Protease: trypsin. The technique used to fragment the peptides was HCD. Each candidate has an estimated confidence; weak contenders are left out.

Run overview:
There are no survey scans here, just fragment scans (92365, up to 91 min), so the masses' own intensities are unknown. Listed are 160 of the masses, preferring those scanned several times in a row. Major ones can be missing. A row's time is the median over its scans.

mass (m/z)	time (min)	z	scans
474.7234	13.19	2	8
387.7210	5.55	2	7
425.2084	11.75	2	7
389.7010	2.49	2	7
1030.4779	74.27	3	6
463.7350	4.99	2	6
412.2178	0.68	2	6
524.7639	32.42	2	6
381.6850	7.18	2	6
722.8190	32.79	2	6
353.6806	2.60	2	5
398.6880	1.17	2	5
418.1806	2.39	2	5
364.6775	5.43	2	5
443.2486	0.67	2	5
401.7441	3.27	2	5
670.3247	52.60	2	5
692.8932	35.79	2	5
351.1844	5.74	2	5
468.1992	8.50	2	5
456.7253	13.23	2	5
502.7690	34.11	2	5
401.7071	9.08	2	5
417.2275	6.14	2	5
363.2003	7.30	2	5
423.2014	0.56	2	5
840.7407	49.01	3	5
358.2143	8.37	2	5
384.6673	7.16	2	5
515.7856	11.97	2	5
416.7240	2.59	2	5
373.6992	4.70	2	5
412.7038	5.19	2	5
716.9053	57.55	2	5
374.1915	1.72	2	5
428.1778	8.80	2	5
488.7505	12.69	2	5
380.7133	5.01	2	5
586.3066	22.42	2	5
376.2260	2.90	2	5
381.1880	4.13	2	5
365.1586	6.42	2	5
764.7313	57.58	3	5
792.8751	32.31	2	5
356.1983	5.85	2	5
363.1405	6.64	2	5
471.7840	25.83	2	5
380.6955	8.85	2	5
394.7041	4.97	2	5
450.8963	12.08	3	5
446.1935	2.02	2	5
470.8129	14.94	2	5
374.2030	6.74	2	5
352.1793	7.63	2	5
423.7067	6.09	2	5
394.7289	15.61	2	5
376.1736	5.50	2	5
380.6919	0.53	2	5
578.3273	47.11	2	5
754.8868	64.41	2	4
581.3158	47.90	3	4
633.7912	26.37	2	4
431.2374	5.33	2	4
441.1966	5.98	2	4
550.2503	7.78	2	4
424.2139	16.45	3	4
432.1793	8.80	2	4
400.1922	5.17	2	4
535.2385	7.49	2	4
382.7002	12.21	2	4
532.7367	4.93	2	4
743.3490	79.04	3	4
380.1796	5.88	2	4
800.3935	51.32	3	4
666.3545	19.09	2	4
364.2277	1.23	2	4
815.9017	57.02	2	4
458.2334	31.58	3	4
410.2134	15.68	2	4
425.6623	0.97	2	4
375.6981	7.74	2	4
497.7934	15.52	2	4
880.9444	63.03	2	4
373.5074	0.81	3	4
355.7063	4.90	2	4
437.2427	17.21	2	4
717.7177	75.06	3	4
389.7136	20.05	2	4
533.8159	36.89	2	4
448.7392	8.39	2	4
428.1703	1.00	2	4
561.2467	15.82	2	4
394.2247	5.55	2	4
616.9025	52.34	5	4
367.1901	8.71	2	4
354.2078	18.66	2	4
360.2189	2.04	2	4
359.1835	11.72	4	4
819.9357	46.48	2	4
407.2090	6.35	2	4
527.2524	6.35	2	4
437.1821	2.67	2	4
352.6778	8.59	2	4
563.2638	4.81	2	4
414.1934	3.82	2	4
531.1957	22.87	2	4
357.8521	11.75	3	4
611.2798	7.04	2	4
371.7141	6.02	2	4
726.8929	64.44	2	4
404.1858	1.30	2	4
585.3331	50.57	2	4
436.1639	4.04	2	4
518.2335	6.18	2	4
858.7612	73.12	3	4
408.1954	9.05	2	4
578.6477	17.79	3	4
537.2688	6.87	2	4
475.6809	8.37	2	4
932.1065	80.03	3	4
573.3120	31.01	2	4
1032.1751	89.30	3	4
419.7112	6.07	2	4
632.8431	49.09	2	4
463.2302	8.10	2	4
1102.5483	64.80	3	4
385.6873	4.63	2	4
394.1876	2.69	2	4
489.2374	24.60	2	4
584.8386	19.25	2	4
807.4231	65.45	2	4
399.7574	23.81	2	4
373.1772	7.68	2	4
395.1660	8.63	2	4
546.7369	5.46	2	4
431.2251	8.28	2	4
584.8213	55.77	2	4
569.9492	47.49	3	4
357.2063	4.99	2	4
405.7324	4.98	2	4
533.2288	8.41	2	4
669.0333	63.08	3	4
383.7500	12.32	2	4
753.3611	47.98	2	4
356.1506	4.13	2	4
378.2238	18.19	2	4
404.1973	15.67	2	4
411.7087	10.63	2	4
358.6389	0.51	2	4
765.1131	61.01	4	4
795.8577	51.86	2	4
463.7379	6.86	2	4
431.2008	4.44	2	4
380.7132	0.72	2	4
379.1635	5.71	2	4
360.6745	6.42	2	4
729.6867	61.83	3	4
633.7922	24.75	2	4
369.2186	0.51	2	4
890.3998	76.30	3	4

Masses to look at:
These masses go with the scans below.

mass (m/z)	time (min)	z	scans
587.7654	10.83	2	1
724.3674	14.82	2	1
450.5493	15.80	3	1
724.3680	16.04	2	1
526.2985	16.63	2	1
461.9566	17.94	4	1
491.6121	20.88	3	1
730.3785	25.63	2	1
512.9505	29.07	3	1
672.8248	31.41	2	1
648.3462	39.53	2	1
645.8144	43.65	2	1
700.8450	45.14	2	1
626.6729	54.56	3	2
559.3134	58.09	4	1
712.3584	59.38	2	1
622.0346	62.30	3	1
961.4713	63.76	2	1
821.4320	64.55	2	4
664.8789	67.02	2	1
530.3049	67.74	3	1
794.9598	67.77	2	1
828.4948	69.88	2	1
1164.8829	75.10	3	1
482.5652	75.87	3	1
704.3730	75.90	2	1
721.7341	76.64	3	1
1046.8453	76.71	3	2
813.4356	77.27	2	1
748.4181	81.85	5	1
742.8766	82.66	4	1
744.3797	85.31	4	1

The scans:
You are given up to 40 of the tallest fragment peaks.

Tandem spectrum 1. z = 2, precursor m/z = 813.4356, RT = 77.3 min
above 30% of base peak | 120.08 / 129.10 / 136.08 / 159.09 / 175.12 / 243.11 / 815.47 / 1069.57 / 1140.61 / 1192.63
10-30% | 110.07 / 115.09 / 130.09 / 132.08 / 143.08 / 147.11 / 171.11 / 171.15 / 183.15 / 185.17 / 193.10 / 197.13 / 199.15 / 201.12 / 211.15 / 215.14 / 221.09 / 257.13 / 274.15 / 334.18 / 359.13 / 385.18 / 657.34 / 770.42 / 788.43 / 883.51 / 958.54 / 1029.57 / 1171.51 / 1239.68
Shortlist: {"YGLVYAGIGWAIWR isolated at M+1": "high"}
Ions assigned: 136.08 immonium Y; 159.09 immonium W; 175.12 y1; 193.10 a2; 221.09 b2; 334.18 b3; 788.43 y6; 958.54 y8; 1029.57 y9; 1192.63 y10
Probable co-eluting peptide: AANQVAGEILSFFTR [z=2] - 143.08 b2; 257.13 b3; 385.18 b4; 657.34 y5; 770.42 y6; 883.51 y7; 1069.57 y9; 1140.61 y10; 1239.68 y11

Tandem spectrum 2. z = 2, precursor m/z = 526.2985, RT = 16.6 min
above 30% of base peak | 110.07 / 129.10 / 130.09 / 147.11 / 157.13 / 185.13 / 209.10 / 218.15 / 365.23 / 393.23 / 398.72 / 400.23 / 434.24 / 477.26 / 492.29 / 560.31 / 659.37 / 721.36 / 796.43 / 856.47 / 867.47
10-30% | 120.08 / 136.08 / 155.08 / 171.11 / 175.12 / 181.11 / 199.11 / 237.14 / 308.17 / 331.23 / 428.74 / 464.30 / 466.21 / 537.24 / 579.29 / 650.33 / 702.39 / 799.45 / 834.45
Shortlist: {"ALAHVGGDLAK": "very high"}
Ions assigned: 110.07 immonium H; 129.10 y1-H2O; 130.09 y1-NH3; 147.11 y1; 157.13 a2; 181.11 int AH-CO; 185.13 b2; 209.10 int AH; 218.15 y2; 237.14 int HV; 308.17 int AHV; 331.23 y3; 365.23 a4; 393.23 b4; 398.72 y8²⁺; 434.24 y9²⁺; 464.30 a5; 492.29 b5; 560.31 y6; 659.37 y7; 721.36 b8; 796.43 y8; 834.45 b9; 867.47 y9

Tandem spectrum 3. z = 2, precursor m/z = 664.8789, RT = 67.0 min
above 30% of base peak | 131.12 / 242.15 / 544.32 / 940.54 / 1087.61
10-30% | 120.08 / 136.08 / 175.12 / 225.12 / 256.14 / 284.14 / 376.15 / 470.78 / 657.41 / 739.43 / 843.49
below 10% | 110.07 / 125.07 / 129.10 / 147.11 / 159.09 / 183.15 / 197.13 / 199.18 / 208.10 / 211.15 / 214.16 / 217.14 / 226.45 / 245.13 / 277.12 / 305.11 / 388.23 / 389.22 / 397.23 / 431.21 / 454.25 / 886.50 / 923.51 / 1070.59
Shortlist: {"LQFPWIGVVNR": "very high"}
Ions assigned: 120.08 immonium F; 159.09 immonium W; 175.12 y1; 214.16 a2; 217.14 int FP-CO; 225.12 b2-NH3; 242.15 b2; 245.13 int FP; 256.14 int PW-CO; 284.14 int PW; 388.23 y3; 389.22 b3; 397.23 int PWI; 431.21 int FPW; 454.25 int PWIG; 470.78 y8²⁺; 544.32 y5; 657.41 y6; 843.49 y7; 923.51 b8-H2O; 940.54 y8; 1070.59 y9-NH3; 1087.61 y9

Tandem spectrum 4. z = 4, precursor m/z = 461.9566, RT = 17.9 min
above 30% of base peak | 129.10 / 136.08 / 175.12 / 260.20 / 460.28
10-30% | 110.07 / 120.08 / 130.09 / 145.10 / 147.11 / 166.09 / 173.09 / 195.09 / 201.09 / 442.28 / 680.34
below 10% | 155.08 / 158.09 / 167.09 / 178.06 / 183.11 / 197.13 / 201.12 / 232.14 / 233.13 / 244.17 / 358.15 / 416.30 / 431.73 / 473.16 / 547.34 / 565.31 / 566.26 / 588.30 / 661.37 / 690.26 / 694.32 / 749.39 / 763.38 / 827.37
Shortlist: none found

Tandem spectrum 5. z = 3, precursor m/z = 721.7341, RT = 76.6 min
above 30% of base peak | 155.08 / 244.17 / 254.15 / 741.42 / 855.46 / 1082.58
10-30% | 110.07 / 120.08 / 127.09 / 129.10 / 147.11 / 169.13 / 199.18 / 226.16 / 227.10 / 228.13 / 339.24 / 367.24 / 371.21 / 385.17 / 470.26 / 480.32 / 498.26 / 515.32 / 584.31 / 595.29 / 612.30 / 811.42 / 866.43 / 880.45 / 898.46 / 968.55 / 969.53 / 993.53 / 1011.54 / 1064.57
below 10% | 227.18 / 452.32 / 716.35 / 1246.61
Shortlist: {"NLQISLNLSHNHLHGQLPK": "very low"}
Ions assigned: 110.07 immonium H; 129.10 y1-H2O; 147.11 y1; 226.16 y2-H2O; 228.13 b2; 244.17 y2; 339.24 y3-H2O

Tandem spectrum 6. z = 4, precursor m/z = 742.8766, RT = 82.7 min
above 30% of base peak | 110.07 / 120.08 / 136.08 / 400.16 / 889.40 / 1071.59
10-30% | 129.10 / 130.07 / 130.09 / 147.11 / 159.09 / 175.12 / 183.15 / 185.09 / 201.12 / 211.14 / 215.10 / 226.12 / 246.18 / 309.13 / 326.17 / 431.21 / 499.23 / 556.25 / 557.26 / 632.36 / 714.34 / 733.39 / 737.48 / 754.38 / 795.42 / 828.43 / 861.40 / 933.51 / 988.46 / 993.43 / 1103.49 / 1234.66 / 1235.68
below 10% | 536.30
Shortlist: {"DFHVGWFVDPLINGHYPQIMQDLVK": "very high"}
Ions assigned: 110.07 immonium H; 120.08 immonium F; 129.10 y1-H2O; 130.09 y1-NH3; 136.08 immonium Y; 147.11 y1; 159.09 immonium W; 183.15 int PL-CO; 211.14 int PL; 215.10 int VD; 226.12 int PQ; 246.18 y2; 309.13 int NGH; 326.17 int DPL; 400.16 b3; 499.23 b4; 536.30 y9²⁺; 556.25 b5; 733.39 y6; 828.43 y14²⁺; 861.40 a7; 889.40 b7; 933.51 y16²⁺; 988.46 b8; 1071.59 y9; 1103.49 b9; 1234.66 y10

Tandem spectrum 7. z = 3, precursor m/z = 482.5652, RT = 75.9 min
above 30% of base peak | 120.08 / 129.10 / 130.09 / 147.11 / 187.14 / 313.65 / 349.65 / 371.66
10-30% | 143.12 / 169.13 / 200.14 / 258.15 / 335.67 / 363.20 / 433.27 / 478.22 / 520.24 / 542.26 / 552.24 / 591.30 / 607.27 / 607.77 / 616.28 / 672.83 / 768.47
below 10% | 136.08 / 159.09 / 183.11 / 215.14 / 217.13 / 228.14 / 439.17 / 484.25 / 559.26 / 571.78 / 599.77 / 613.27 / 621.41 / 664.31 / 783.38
Shortlist: {"TLNLFDILDSEK with a calcium ion in place of two protons (+37.947 Da) (unlocalised)": "high"}
Ions assigned: 120.08 immonium F; 129.10 y1-H2O; 130.09 y1-NH3; 147.11 y1; 187.14 a2; 215.14 b2; 258.15 y2-H2O; 478.22 y4; 559.26 y9²⁺; 591.30 y5; 607.27 y10-H2O²⁺; 607.77 y10-NH3²⁺; 616.28 y10²⁺; 664.31 y11-NH3²⁺; 672.83 y11²⁺

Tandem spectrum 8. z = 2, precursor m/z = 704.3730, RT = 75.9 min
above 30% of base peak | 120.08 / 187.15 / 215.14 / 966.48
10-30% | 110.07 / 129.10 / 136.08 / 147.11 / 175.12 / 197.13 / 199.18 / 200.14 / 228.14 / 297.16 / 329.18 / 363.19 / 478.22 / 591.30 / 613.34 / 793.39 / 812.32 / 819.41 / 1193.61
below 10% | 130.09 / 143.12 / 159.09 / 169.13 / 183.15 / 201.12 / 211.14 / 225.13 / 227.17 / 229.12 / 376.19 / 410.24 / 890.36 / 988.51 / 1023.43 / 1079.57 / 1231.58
Compared with scan 7, the neutral mass is about 37.94 Da lighter. Recurring here: that scan's b2, y1, y4 and y5.
Shortlist: {"TLNLFDILDSEK": "very high"}
Ions assigned: 120.08 immonium F; 129.10 y1-H2O; 130.09 y1-NH3; 147.11 y1; 187.15 a2; 197.13 b2-H2O; 199.18 int IL-CO; 200.14 int LN-CO; 201.12 int DI-CO; 215.14 b2; 227.17 int IL; 228.14 int LN; 229.12 int DI; 329.18 b3; 363.19 y3; 376.19 int LFD; 478.22 y4; 591.30 y5; 819.41 y7; 966.48 y8; 1079.57 y9; 1193.61 y10

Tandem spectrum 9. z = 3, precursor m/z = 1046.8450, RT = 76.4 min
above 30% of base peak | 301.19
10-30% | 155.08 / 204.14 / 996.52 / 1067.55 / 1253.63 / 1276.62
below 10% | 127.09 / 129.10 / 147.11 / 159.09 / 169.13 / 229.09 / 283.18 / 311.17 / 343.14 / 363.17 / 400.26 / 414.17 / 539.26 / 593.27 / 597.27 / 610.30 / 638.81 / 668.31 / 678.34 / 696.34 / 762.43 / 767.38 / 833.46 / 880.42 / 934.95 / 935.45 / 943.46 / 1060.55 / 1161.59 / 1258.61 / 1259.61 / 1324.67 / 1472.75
Shortlist: {"GPLENLADHLTDPVNNNAWAYATNFVPGK": "moderate"}
Ions assigned: 127.09 a2; 129.10 y1-H2O; 147.11 y1; 155.08 b2; 159.09 immonium W; 204.14 y2; 229.09 int NN; 283.18 y3-H2O; 301.19 y3; 311.17 int PVN; 343.14 int NNN; 363.17 int TNF; 400.26 y4; 414.17 int NNNA; 539.26 int PVNNN; 610.30 int PVNNNA; 638.81 b12²⁺; 762.43 y7; 833.46 y8; 934.95 b18-NH3²⁺; 935.45 b18-NH3²⁺ 13C; 943.46 b18²⁺; 996.52 y9; 1060.55 b10; 1067.55 y10; 1161.59 b11; 1253.63 y11; 1258.61 b12-H2O; 1259.61 b12-NH3; 1276.62 b12; 1324.67 y12; 1472.75 b14

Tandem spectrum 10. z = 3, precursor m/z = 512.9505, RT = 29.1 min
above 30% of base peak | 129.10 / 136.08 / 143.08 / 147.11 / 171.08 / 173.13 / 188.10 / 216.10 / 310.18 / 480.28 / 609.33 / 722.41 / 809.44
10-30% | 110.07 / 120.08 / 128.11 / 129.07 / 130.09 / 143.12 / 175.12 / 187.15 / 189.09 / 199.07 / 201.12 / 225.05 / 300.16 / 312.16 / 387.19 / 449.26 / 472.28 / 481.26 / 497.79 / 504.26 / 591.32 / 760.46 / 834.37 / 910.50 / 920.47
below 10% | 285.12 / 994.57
Shortlist: {"VTIDNPHATISQLK": "high"}
Ions assigned: 110.07 immonium H; 129.10 y1-H2O; 130.09 y1-NH3; 147.11 y1; 173.13 a2; 201.12 b2; 449.26 y8²⁺; 497.79 y9²⁺; 760.46 y7; 994.57 y9

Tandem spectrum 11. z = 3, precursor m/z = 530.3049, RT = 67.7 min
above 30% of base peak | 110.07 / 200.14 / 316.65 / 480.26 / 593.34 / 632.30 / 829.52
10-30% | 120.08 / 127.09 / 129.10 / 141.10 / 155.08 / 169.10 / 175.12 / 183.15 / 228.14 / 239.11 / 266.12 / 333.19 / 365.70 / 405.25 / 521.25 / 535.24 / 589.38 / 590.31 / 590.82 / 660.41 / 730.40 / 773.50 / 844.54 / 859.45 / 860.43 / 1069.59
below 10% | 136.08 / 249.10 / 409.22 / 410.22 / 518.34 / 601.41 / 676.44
Shortlist: {"APPPILALALPSDTGR": "very high"}
Ions assigned: 141.10 a2; 169.10 b2; 175.12 y1; 316.65 y6²⁺; 333.19 y3; 405.25 int PPPI; 518.34 int PPPIL; 589.38 b6; 632.30 y6; 660.41 b7; 773.50 b8; 844.54 b9

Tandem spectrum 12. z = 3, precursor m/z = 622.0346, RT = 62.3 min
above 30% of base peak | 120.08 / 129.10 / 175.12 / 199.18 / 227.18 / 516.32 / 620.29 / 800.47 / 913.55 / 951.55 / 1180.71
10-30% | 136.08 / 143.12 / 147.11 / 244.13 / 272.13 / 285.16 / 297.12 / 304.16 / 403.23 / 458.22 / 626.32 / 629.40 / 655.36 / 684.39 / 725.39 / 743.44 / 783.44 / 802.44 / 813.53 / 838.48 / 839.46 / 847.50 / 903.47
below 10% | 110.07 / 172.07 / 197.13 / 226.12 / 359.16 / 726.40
Shortlist: {"LLVDKDPGLIGNLLVER": "very high"}
Ions assigned: 172.07 int GN; 175.12 y1; 199.18 a2; 227.18 b2; 244.13 int DK; 285.16 int IGN; 304.16 y2; 359.16 int DKD; 403.23 y3; 458.22 int VDKD; 516.32 y4; 629.40 y5; 684.39 b6; 743.44 y6; 783.44 y7-NH3; 800.47 y7; 838.48 b8; 913.55 y8; 951.55 b9; 1180.71 y11

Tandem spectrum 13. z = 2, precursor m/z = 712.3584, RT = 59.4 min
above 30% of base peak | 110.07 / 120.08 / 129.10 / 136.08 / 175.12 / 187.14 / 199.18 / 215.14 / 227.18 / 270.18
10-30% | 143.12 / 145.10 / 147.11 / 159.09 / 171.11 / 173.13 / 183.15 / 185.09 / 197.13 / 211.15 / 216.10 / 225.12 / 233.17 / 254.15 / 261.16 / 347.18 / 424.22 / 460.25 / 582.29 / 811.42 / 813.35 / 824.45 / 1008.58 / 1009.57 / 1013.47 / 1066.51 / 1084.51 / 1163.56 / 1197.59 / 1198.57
Shortlist: {"IFPSLEDAAEFGK": "high"}
Ions assigned: 120.08 immonium F; 129.10 y1-H2O; 147.11 y1; 233.17 a2; 261.16 b2; 582.29 y11²⁺; 1066.51 y10; 1163.56 y11
Probable co-eluting peptide: ILIASIMEEYNK [z=2] - 227.18 b2; 424.22 y3; 813.35 y6; 1013.47 y8; 1084.51 y9; 1197.59 y10

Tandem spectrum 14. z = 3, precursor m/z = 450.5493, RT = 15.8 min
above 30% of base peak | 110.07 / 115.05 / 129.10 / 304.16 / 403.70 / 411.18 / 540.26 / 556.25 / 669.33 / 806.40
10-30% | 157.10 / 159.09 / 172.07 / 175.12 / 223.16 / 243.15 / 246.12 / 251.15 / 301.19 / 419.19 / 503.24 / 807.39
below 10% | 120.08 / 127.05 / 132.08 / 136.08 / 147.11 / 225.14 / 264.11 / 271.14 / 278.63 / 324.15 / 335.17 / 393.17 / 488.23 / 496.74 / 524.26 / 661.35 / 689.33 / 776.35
Shortlist: {"GGGVSWHIHDER": "moderate"}
Ions assigned: 110.07 immonium H; 115.05 b2; 129.10 int GV-CO; 157.10 int GV; 159.09 immonium W; 172.07 b3; 175.12 y1; 223.16 int HI-CO; 243.15 a4; 251.15 int HI; 271.14 b4; 278.63 y4²⁺; 304.16 y2; 324.15 int WH; 335.17 y5²⁺; 393.17 int SWH-H2O; 403.70 y6²⁺; 411.18 int SWH; 419.19 y3; 488.23 y7-NH3²⁺; 496.74 y7²⁺; 503.24 int HIHD; 524.26 int SWHI; 540.26 y8²⁺; 556.25 y4; 669.33 y5; 806.40 y6

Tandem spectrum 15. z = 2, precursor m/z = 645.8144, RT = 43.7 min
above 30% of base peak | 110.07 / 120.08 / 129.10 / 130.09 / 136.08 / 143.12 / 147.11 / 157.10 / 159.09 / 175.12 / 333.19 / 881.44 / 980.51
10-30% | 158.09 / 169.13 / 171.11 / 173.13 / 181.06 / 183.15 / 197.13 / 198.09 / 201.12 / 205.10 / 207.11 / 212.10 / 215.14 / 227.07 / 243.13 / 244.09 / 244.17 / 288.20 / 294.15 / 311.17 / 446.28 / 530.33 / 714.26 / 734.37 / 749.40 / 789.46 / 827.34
Shortlist: {"QDEETEILWK": "very high"}
Ions assigned: 129.10 y1-H2O; 130.09 y1-NH3; 147.11 y1; 159.09 immonium W; 227.07 b2-NH3; 244.09 b2; 333.19 y2; 446.28 y3; 714.26 b6-H2O; 789.46 y6

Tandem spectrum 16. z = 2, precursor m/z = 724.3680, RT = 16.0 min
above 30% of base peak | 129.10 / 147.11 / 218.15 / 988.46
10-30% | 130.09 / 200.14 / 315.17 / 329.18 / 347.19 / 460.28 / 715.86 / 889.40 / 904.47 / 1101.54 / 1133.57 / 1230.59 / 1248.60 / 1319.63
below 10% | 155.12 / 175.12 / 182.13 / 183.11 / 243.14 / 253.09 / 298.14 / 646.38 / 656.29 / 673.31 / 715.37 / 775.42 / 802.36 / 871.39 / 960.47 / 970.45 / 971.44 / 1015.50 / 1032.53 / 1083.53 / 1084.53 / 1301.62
Shortlist: {"KADTQEESVLEAK": "very high"}
Ions assigned: 129.10 y1-H2O; 130.09 y1-NH3; 147.11 y1; 182.13 b2-H2O; 183.11 b2-NH3; 200.14 b2; 218.15 y2; 243.14 int LE; 298.14 b3-NH3; 315.17 b3; 329.18 y3-H2O; 347.19 y3; 460.28 y4; 646.38 y6; 656.29 b6-NH3; 673.31 b6; 715.86 p-NH3²⁺; 775.42 y7; 802.36 b7; 871.39 b8-H2O; 889.40 b8; 904.47 y8; 960.47 a9; 970.45 b9-H2O; 971.44 b9-NH3; 988.46 b9; 1015.50 y9-NH3; 1032.53 y9; 1083.53 b10-H2O; 1084.53 b10-NH3; 1101.54 b10; 1133.57 y10; 1230.59 b11; 1248.60 y11; 1301.62 b12; 1319.63 y12

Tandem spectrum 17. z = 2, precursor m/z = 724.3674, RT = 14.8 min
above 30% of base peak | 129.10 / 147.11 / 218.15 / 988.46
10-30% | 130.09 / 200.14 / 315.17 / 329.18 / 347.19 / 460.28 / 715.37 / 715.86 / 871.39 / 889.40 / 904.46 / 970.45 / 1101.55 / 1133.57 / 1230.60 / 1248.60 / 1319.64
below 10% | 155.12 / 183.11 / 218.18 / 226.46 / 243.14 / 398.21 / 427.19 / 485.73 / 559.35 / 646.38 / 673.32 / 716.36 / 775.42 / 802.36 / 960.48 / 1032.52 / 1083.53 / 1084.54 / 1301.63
The same precursor as scan 16. Recurring here: that scan's y4, y6, y7, y8, y9, y10, y11 and y12.
Shortlist: {"KADTQEESVLEAK": "very high"}
Ions assigned: 129.10 y1-H2O; 130.09 y1-NH3; 147.11 y1; 183.11 b2-NH3; 200.14 b2; 218.15 y2; 243.14 int LE; 315.17 b3; 329.18 y3-H2O; 347.19 y3; 398.21 b4-H2O; 460.28 y4; 485.73 b9-H2O²⁺; 559.35 y5; 646.38 y6; 673.32 b6; 715.37 p-H2O²⁺; 715.86 p-NH3²⁺; 775.42 y7; 802.36 b7; 871.39 b8-H2O; 889.40 b8; 904.46 y8; 970.45 b9-H2O; 988.46 b9; 1032.52 y9; 1083.53 b10-H2O; 1084.54 b10-H2O 13C; 1101.55 b10; 1133.57 y10; 1230.60 b11; 1248.60 y11; 1301.63 b12; 1319.64 y12

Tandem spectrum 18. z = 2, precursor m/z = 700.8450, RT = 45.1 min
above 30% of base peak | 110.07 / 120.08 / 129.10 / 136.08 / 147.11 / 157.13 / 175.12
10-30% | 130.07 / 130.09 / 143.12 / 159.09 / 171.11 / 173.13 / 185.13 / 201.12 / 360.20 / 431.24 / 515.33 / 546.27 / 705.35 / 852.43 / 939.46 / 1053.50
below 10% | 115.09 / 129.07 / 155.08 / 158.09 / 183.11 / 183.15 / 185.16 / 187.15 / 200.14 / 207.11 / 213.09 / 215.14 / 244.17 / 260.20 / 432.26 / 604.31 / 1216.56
Shortlist: {"ALYNSFTGDEKR": "very high"}
Ions assigned: 120.08 immonium F; 136.08 immonium Y; 157.13 a2; 158.09 y1-NH3; 175.12 y1; 185.13 b2; 432.26 y3; 604.31 y5; 705.35 y6; 852.43 y7; 939.46 y8; 1053.50 y9; 1216.56 y10

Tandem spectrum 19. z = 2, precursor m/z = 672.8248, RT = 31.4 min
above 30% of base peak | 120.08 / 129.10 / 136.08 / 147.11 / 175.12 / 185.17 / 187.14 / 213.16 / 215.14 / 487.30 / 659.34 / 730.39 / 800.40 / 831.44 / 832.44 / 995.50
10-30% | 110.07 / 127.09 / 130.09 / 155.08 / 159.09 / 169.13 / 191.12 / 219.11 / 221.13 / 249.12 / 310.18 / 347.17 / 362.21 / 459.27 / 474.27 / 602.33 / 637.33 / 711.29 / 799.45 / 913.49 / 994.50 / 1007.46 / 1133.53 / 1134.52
Shortlist: {"STDGALYYPTTR": "high"}
Ions assigned: 136.08 immonium Y; 175.12 y1; 474.27 y4; 637.33 y5; 800.40 y6; 913.49 y7

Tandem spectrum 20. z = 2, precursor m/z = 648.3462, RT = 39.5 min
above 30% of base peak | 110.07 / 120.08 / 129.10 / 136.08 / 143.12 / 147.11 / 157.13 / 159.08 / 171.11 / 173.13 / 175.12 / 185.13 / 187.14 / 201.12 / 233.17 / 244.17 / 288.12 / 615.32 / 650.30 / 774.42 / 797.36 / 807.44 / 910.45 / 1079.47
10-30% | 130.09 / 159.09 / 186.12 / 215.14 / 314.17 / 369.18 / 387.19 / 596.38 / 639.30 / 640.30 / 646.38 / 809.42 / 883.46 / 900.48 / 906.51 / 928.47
Shortlist: {"ALEVGDDPAALPK": "very high"}
Ions assigned: 129.10 y1-H2O; 130.09 y1-NH3; 147.11 y1; 157.13 a2; 185.13 b2; 244.17 y2; 314.17 b3; 596.38 y6; 797.36 b8; 809.42 y8-NH3; 883.46 y9

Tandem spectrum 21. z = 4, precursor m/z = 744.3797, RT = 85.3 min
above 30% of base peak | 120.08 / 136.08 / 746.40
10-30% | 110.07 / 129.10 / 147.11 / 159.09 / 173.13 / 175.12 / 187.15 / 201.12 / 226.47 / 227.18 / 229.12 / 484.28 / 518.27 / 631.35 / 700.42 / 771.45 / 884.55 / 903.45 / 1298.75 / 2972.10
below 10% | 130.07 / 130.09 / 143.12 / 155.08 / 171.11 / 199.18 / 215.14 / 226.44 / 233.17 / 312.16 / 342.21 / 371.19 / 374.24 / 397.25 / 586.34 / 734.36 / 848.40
Shortlist: {"TPAAVMYNILGEDDGEPGFLLANQLIGR": "high"}
Ions assigned: 120.08 immonium F; 136.08 immonium Y; 171.11 a2; 175.12 y1; 374.24 int FLL; 700.42 y6; 734.36 b7; 771.45 y7; 848.40 b8; 884.55 y8; 1298.75 y12

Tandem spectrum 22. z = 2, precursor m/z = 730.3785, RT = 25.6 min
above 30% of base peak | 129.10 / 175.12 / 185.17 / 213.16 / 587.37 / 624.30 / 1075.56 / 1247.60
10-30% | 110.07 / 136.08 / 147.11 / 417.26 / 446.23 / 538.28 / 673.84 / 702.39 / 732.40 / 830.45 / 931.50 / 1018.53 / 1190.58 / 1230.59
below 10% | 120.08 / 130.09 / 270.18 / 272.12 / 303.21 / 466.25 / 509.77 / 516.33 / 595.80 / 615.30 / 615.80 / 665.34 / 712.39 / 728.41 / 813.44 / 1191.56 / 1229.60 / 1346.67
Shortlist: {"IVGDGSTQDAVNKR": "very high"}
Ions assigned: 175.12 y1; 185.17 a2; 213.16 b2; 270.18 b3; 272.12 int VGD; 303.21 y2; 417.26 y3; 466.25 y8²⁺; 509.77 y9²⁺; 516.33 y4; 538.28 y10²⁺; 587.37 y5; 595.80 y11²⁺; 615.30 y12-H2O²⁺; 615.80 y12-NH3²⁺; 624.30 y12²⁺; 673.84 y13²⁺; 702.39 y6; 830.45 y7; 931.50 y8; 1018.53 y9; 1075.56 y10; 1190.58 y11; 1229.60 y12-H2O; 1230.59 y12-NH3; 1247.60 y12; 1346.67 y13

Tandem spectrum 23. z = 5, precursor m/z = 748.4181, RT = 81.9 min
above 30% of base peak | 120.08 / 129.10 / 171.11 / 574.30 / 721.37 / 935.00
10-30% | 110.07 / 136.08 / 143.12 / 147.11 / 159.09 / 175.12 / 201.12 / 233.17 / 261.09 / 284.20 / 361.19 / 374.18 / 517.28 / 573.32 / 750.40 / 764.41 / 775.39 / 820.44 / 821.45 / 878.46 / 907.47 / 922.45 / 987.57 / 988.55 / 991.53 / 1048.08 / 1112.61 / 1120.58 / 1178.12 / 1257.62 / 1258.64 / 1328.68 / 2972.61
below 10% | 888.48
Shortlist: {"IGLFGGAGVGKTVLIMELINNIAKAHGGVSVFGGVGER": "high"}
Ions assigned: 110.07 immonium H; 120.08 immonium F; 143.12 a2; 171.11 b2; 175.12 y1; 201.12 int TV; 261.09 int ME; 284.20 b3; 361.19 y3; 374.18 int IME; 517.28 y5; 574.30 y6; 721.37 y7; 764.41 y16²⁺; 820.44 y8; 907.47 y9; 935.00 y19²⁺; 991.53 y20²⁺; 1048.08 y21²⁺; 1112.61 y22²⁺; 1120.58 y12; 1178.12 y23²⁺; 1328.68 y14

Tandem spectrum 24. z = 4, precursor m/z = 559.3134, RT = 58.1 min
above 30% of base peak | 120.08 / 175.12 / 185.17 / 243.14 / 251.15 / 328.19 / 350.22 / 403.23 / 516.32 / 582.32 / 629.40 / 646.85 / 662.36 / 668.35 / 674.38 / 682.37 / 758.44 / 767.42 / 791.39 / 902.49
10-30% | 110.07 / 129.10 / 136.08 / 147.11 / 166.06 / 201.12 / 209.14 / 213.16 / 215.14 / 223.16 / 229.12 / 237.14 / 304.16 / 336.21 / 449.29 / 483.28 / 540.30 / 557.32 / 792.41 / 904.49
Shortlist: {"LHVVKPSTSVDEALELLVER": "low", "LHVVKPSTSVDEALEILVER": "low"}
I/L variants: identical fragment masses.
Ions assigned, taking the likeliest candidate: 110.07 immonium H; 175.12 y1; 185.17 int LV-CO; 201.12 int VE-CO; 209.14 int HV-CO; 213.16 int LV; 215.14 int LE-CO; 223.16 a2; 229.12 int VE; 237.14 int HV; 243.14 int LE; 251.15 b2; 304.16 y2; 336.21 int HVV; 350.22 b3; 403.23 y3; 449.29 b4; 516.32 y4; 582.32 b11²⁺; 629.40 y5; 646.85 b12²⁺; 682.37 b13²⁺; 758.44 y6

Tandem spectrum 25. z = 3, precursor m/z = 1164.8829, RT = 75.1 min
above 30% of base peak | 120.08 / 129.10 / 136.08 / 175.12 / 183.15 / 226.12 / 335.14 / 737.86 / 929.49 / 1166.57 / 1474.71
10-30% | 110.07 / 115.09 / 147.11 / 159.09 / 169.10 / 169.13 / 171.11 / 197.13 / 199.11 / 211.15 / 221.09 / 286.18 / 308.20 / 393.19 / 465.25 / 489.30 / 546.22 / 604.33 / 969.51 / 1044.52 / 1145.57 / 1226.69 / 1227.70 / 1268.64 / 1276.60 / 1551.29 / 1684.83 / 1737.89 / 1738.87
Shortlist: {"YGNPPIFITENGIADVDSDPTMTDPLDDWKR": "high"}
Ions assigned: 120.08 immonium F; 136.08 immonium Y; 159.09 immonium W; 171.11 int GI; 175.12 y1; 183.15 int PI-CO; 199.11 int PT; 211.15 int PI; 221.09 b2; 308.20 int PPI; 335.14 b3; 465.25 y7²⁺; 489.30 y3; 546.22 int PTMTD; 604.33 y4; 737.86 y12²⁺; 929.49 y7; 1044.52 y8; 1145.57 y9; 1276.60 y10; 1474.71 y12; 1684.83 b16-NH3

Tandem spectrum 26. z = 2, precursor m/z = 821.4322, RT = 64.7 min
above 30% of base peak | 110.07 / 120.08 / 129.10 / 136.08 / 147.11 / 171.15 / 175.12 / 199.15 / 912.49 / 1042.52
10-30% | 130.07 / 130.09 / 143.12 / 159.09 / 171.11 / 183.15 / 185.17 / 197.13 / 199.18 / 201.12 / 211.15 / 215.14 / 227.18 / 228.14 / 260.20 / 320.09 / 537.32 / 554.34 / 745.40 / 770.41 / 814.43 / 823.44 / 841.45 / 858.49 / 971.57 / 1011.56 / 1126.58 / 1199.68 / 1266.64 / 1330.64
Shortlist: {"VVIGM[Oxidation]DVAASEFFLK": "very high"}
Ions assigned: 120.08 immonium F; 129.10 y1-H2O; 130.09 y1-NH3; 143.12 int IG-CO; 147.11 y1; 171.11 int IG; 171.15 a2; 199.15 b2; 260.20 y2; 320.09 int GM[Oxidation]D; 554.34 y4; 770.41 y6; 823.44 y7-H2O; 841.45 y7; 912.49 y8; 1011.56 y9; 1126.58 y10; 1266.64 y12-CH4SO; 1330.64 y12

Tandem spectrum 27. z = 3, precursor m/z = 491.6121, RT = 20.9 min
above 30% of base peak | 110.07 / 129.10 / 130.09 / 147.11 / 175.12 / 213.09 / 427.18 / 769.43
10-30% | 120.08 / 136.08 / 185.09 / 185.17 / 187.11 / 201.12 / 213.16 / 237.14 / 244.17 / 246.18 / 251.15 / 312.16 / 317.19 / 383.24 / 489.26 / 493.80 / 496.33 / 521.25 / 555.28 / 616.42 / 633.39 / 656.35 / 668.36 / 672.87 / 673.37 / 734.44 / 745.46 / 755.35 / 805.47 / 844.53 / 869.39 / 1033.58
Shortlist: {"KPDVDIATHIHVK": "very high"}
Ions assigned: 110.07 immonium H; 129.10 y1-H2O; 130.09 y1-NH3; 147.11 y1; 246.18 y2; 312.16 int PDV; 317.19 y5²⁺; 383.24 y3; 427.18 int PDVD; 489.26 b9²⁺; 496.33 y4; 555.28 b5; 633.39 y5; 668.36 b6; 672.87 y12²⁺; 673.37 y12²⁺ 13C; 734.44 y6; 805.47 y7; 1033.58 y9

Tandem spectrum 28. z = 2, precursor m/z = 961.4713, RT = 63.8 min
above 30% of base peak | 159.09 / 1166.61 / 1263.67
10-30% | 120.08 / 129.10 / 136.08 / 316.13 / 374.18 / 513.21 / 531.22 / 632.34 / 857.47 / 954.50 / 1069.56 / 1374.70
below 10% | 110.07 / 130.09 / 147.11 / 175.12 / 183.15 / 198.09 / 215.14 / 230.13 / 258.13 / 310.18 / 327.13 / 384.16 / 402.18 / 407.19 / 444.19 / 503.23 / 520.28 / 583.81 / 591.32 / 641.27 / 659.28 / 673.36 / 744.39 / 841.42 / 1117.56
Shortlist: {"GSAWEQPPPDLASYLYK": "very high"}
Ions assigned: 129.10 y1-H2O; 130.09 y1-NH3; 136.08 immonium Y; 147.11 y1; 159.09 immonium W; 198.09 b3-H2O; 230.13 int AW-CO; 258.13 int AW; 310.18 y2; 316.13 int WE; 374.18 a4; 402.18 b4; 407.19 int PPPD; 444.19 int WEQ; 503.23 a5; 513.21 b5-H2O; 520.28 int PPPDL; 531.22 b5; 583.81 y10²⁺; 591.32 int PPPDLA; 632.34 y11²⁺; 641.27 b6-H2O; 659.28 b6; 673.36 y5; 954.50 y8-H2O; 1069.56 y9; 1166.61 y10; 1263.67 y11; 1374.70 y12-NH3

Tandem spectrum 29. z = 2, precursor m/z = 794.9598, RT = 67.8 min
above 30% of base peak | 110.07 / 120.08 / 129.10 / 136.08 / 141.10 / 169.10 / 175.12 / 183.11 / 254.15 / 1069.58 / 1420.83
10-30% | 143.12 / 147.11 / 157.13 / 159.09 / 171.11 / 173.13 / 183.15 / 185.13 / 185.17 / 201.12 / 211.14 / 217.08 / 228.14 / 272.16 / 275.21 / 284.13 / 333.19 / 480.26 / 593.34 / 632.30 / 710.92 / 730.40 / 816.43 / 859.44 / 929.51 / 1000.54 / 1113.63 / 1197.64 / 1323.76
Same neutral mass as scan 11, at another charge and at about the same time. Recurring here: that scan's b2, y1, y3 and y6.
Shortlist: {"APPPILALALPSDTGR": "very high"}
Ions assigned: 141.10 a2; 169.10 b2; 175.12 y1; 333.19 y3; 632.30 y6; 710.92 y14²⁺; 816.43 y8; 929.51 y9; 1000.54 y10; 1113.63 y11; 1323.76 y13; 1420.83 y14

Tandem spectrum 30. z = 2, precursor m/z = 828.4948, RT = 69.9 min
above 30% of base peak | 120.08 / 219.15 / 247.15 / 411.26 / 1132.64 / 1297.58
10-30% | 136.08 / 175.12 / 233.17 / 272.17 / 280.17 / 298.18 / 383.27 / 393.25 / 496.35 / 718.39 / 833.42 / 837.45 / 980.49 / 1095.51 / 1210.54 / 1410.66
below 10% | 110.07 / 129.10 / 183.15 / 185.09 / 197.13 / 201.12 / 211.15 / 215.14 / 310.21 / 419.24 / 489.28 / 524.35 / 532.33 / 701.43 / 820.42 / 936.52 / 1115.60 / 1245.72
Shortlist: {"LPSLIPVVPPPELER": "high"}
Ions assigned: 175.12 y1; 183.15 a2; 211.15 b2; 280.17 b3-H2O; 298.18 b3; 310.21 int IPV; 383.27 a4; 393.25 b4-H2O; 411.26 b4; 496.35 a5; 524.35 b5; 820.42 y7-NH3; 837.45 y7; 936.52 y8; 1132.64 y10; 1245.72 y11
Probable co-eluting peptide: VFISDDFDGELFPR [z=2] - 247.15 b2; 272.17 y2; 532.33 y4; 718.39 y6; 833.42 y7; 980.49 y8; 1095.51 y9; 1210.54 y10; 1297.58 y11; 1410.66 y12

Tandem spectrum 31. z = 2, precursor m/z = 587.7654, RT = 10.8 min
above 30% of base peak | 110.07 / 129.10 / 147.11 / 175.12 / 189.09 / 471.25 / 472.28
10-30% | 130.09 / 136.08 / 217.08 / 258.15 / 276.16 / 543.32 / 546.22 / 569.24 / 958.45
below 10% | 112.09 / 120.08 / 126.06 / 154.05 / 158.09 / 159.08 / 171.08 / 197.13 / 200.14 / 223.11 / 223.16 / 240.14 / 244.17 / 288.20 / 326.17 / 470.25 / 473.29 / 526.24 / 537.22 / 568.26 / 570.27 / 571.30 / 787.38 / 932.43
Shortlist: {"SEGNDEAPVEK": "very high"}
Ions assigned: 129.10 y1-H2O; 130.09 y1-NH3; 147.11 y1; 189.09 a2; 217.08 b2; 258.15 y2-H2O; 276.16 y2; 326.17 int PVE; 472.28 y4; 543.32 y5; 787.38 y7; 958.45 y9

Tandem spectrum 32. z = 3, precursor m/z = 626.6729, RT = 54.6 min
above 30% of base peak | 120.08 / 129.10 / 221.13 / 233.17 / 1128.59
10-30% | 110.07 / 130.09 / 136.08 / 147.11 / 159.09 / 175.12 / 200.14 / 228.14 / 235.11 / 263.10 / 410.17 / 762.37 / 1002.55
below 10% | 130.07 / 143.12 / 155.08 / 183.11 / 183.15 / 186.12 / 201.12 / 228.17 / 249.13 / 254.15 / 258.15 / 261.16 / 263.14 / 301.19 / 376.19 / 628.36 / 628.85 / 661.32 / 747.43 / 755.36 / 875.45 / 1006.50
Shortlist: {"KPGM[Oxidation]VVTFGPTGLTTEVK": "low", "KP[Oxidation]GMVVTFGPTGLTTEVK": "low"}
The peaks do not settle the modification site.
Ions assigned, taking the likeliest candidate: 120.08 immonium F; 129.10 y1-H2O; 130.09 y1-NH3; 147.11 y1; 228.17 y2-H2O; 628.36 b6; 747.43 y7; 875.45 y17²⁺; 1002.55 y10

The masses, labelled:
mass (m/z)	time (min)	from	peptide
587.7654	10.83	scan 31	SEGNDEAPVEK
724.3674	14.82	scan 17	KADTQEESVLEAK
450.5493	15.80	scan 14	GGGVSWHIHDER (uncertain)
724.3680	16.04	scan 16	KADTQEESVLEAK
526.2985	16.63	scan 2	ALAHVGGDLAK
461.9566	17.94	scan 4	unknown
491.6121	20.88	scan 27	KPDVDIATHIHVK
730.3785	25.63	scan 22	IVGDGSTQDAVNKR
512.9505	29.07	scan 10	VTIDNPHATISQLK
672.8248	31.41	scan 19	STDGALYYPTTR
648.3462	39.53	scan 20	ALEVGDDPAALPK
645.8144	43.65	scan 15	QDEETEILWK
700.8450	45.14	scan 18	ALYNSFTGDEKR
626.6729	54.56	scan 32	KPGM[Oxidation]VVTFGPTGLTTEVK (site uncertain)
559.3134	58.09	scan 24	LHVVKPSTSVDEALELLVER (I or L uncertain)
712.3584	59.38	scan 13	IFPSLEDAAEFGK
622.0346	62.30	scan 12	LLVDKDPGLIGNLLVER
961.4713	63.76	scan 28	GSAWEQPPPDLASYLYK
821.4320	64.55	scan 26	VVIGM[Oxidation]DVAASEFFLK
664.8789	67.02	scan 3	LQFPWIGVVNR
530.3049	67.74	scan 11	APPPILALALPSDTGR
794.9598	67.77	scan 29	APPPILALALPSDTGR
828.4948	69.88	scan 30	LPSLIPVVPPPELER
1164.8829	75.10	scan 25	YGNPPIFITENGIADVDSDPTMTDPLDDWKR
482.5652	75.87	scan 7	TLNLFDILDSEK, carrying a calcium ion in place of two protons (+37.947 Da) at an undetermined site
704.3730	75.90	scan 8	TLNLFDILDSEK
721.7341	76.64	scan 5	NLQISLNLSHNHLHGQLPK (only a guess)
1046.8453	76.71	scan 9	GPLENLADHLTDPVNNNAWAYATNFVPGK (uncertain)
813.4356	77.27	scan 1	YGLVYAGIGWAIWR isolated at M+1
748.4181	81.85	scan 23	IGLFGGAGVGKTVLIMELINNIAKAHGGVSVFGGVGER
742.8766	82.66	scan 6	DFHVGWFVDPLINGHYPQIMQDLVK
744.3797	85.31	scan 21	TPAAVMYNILGEDDGEPGFLLANQLIGR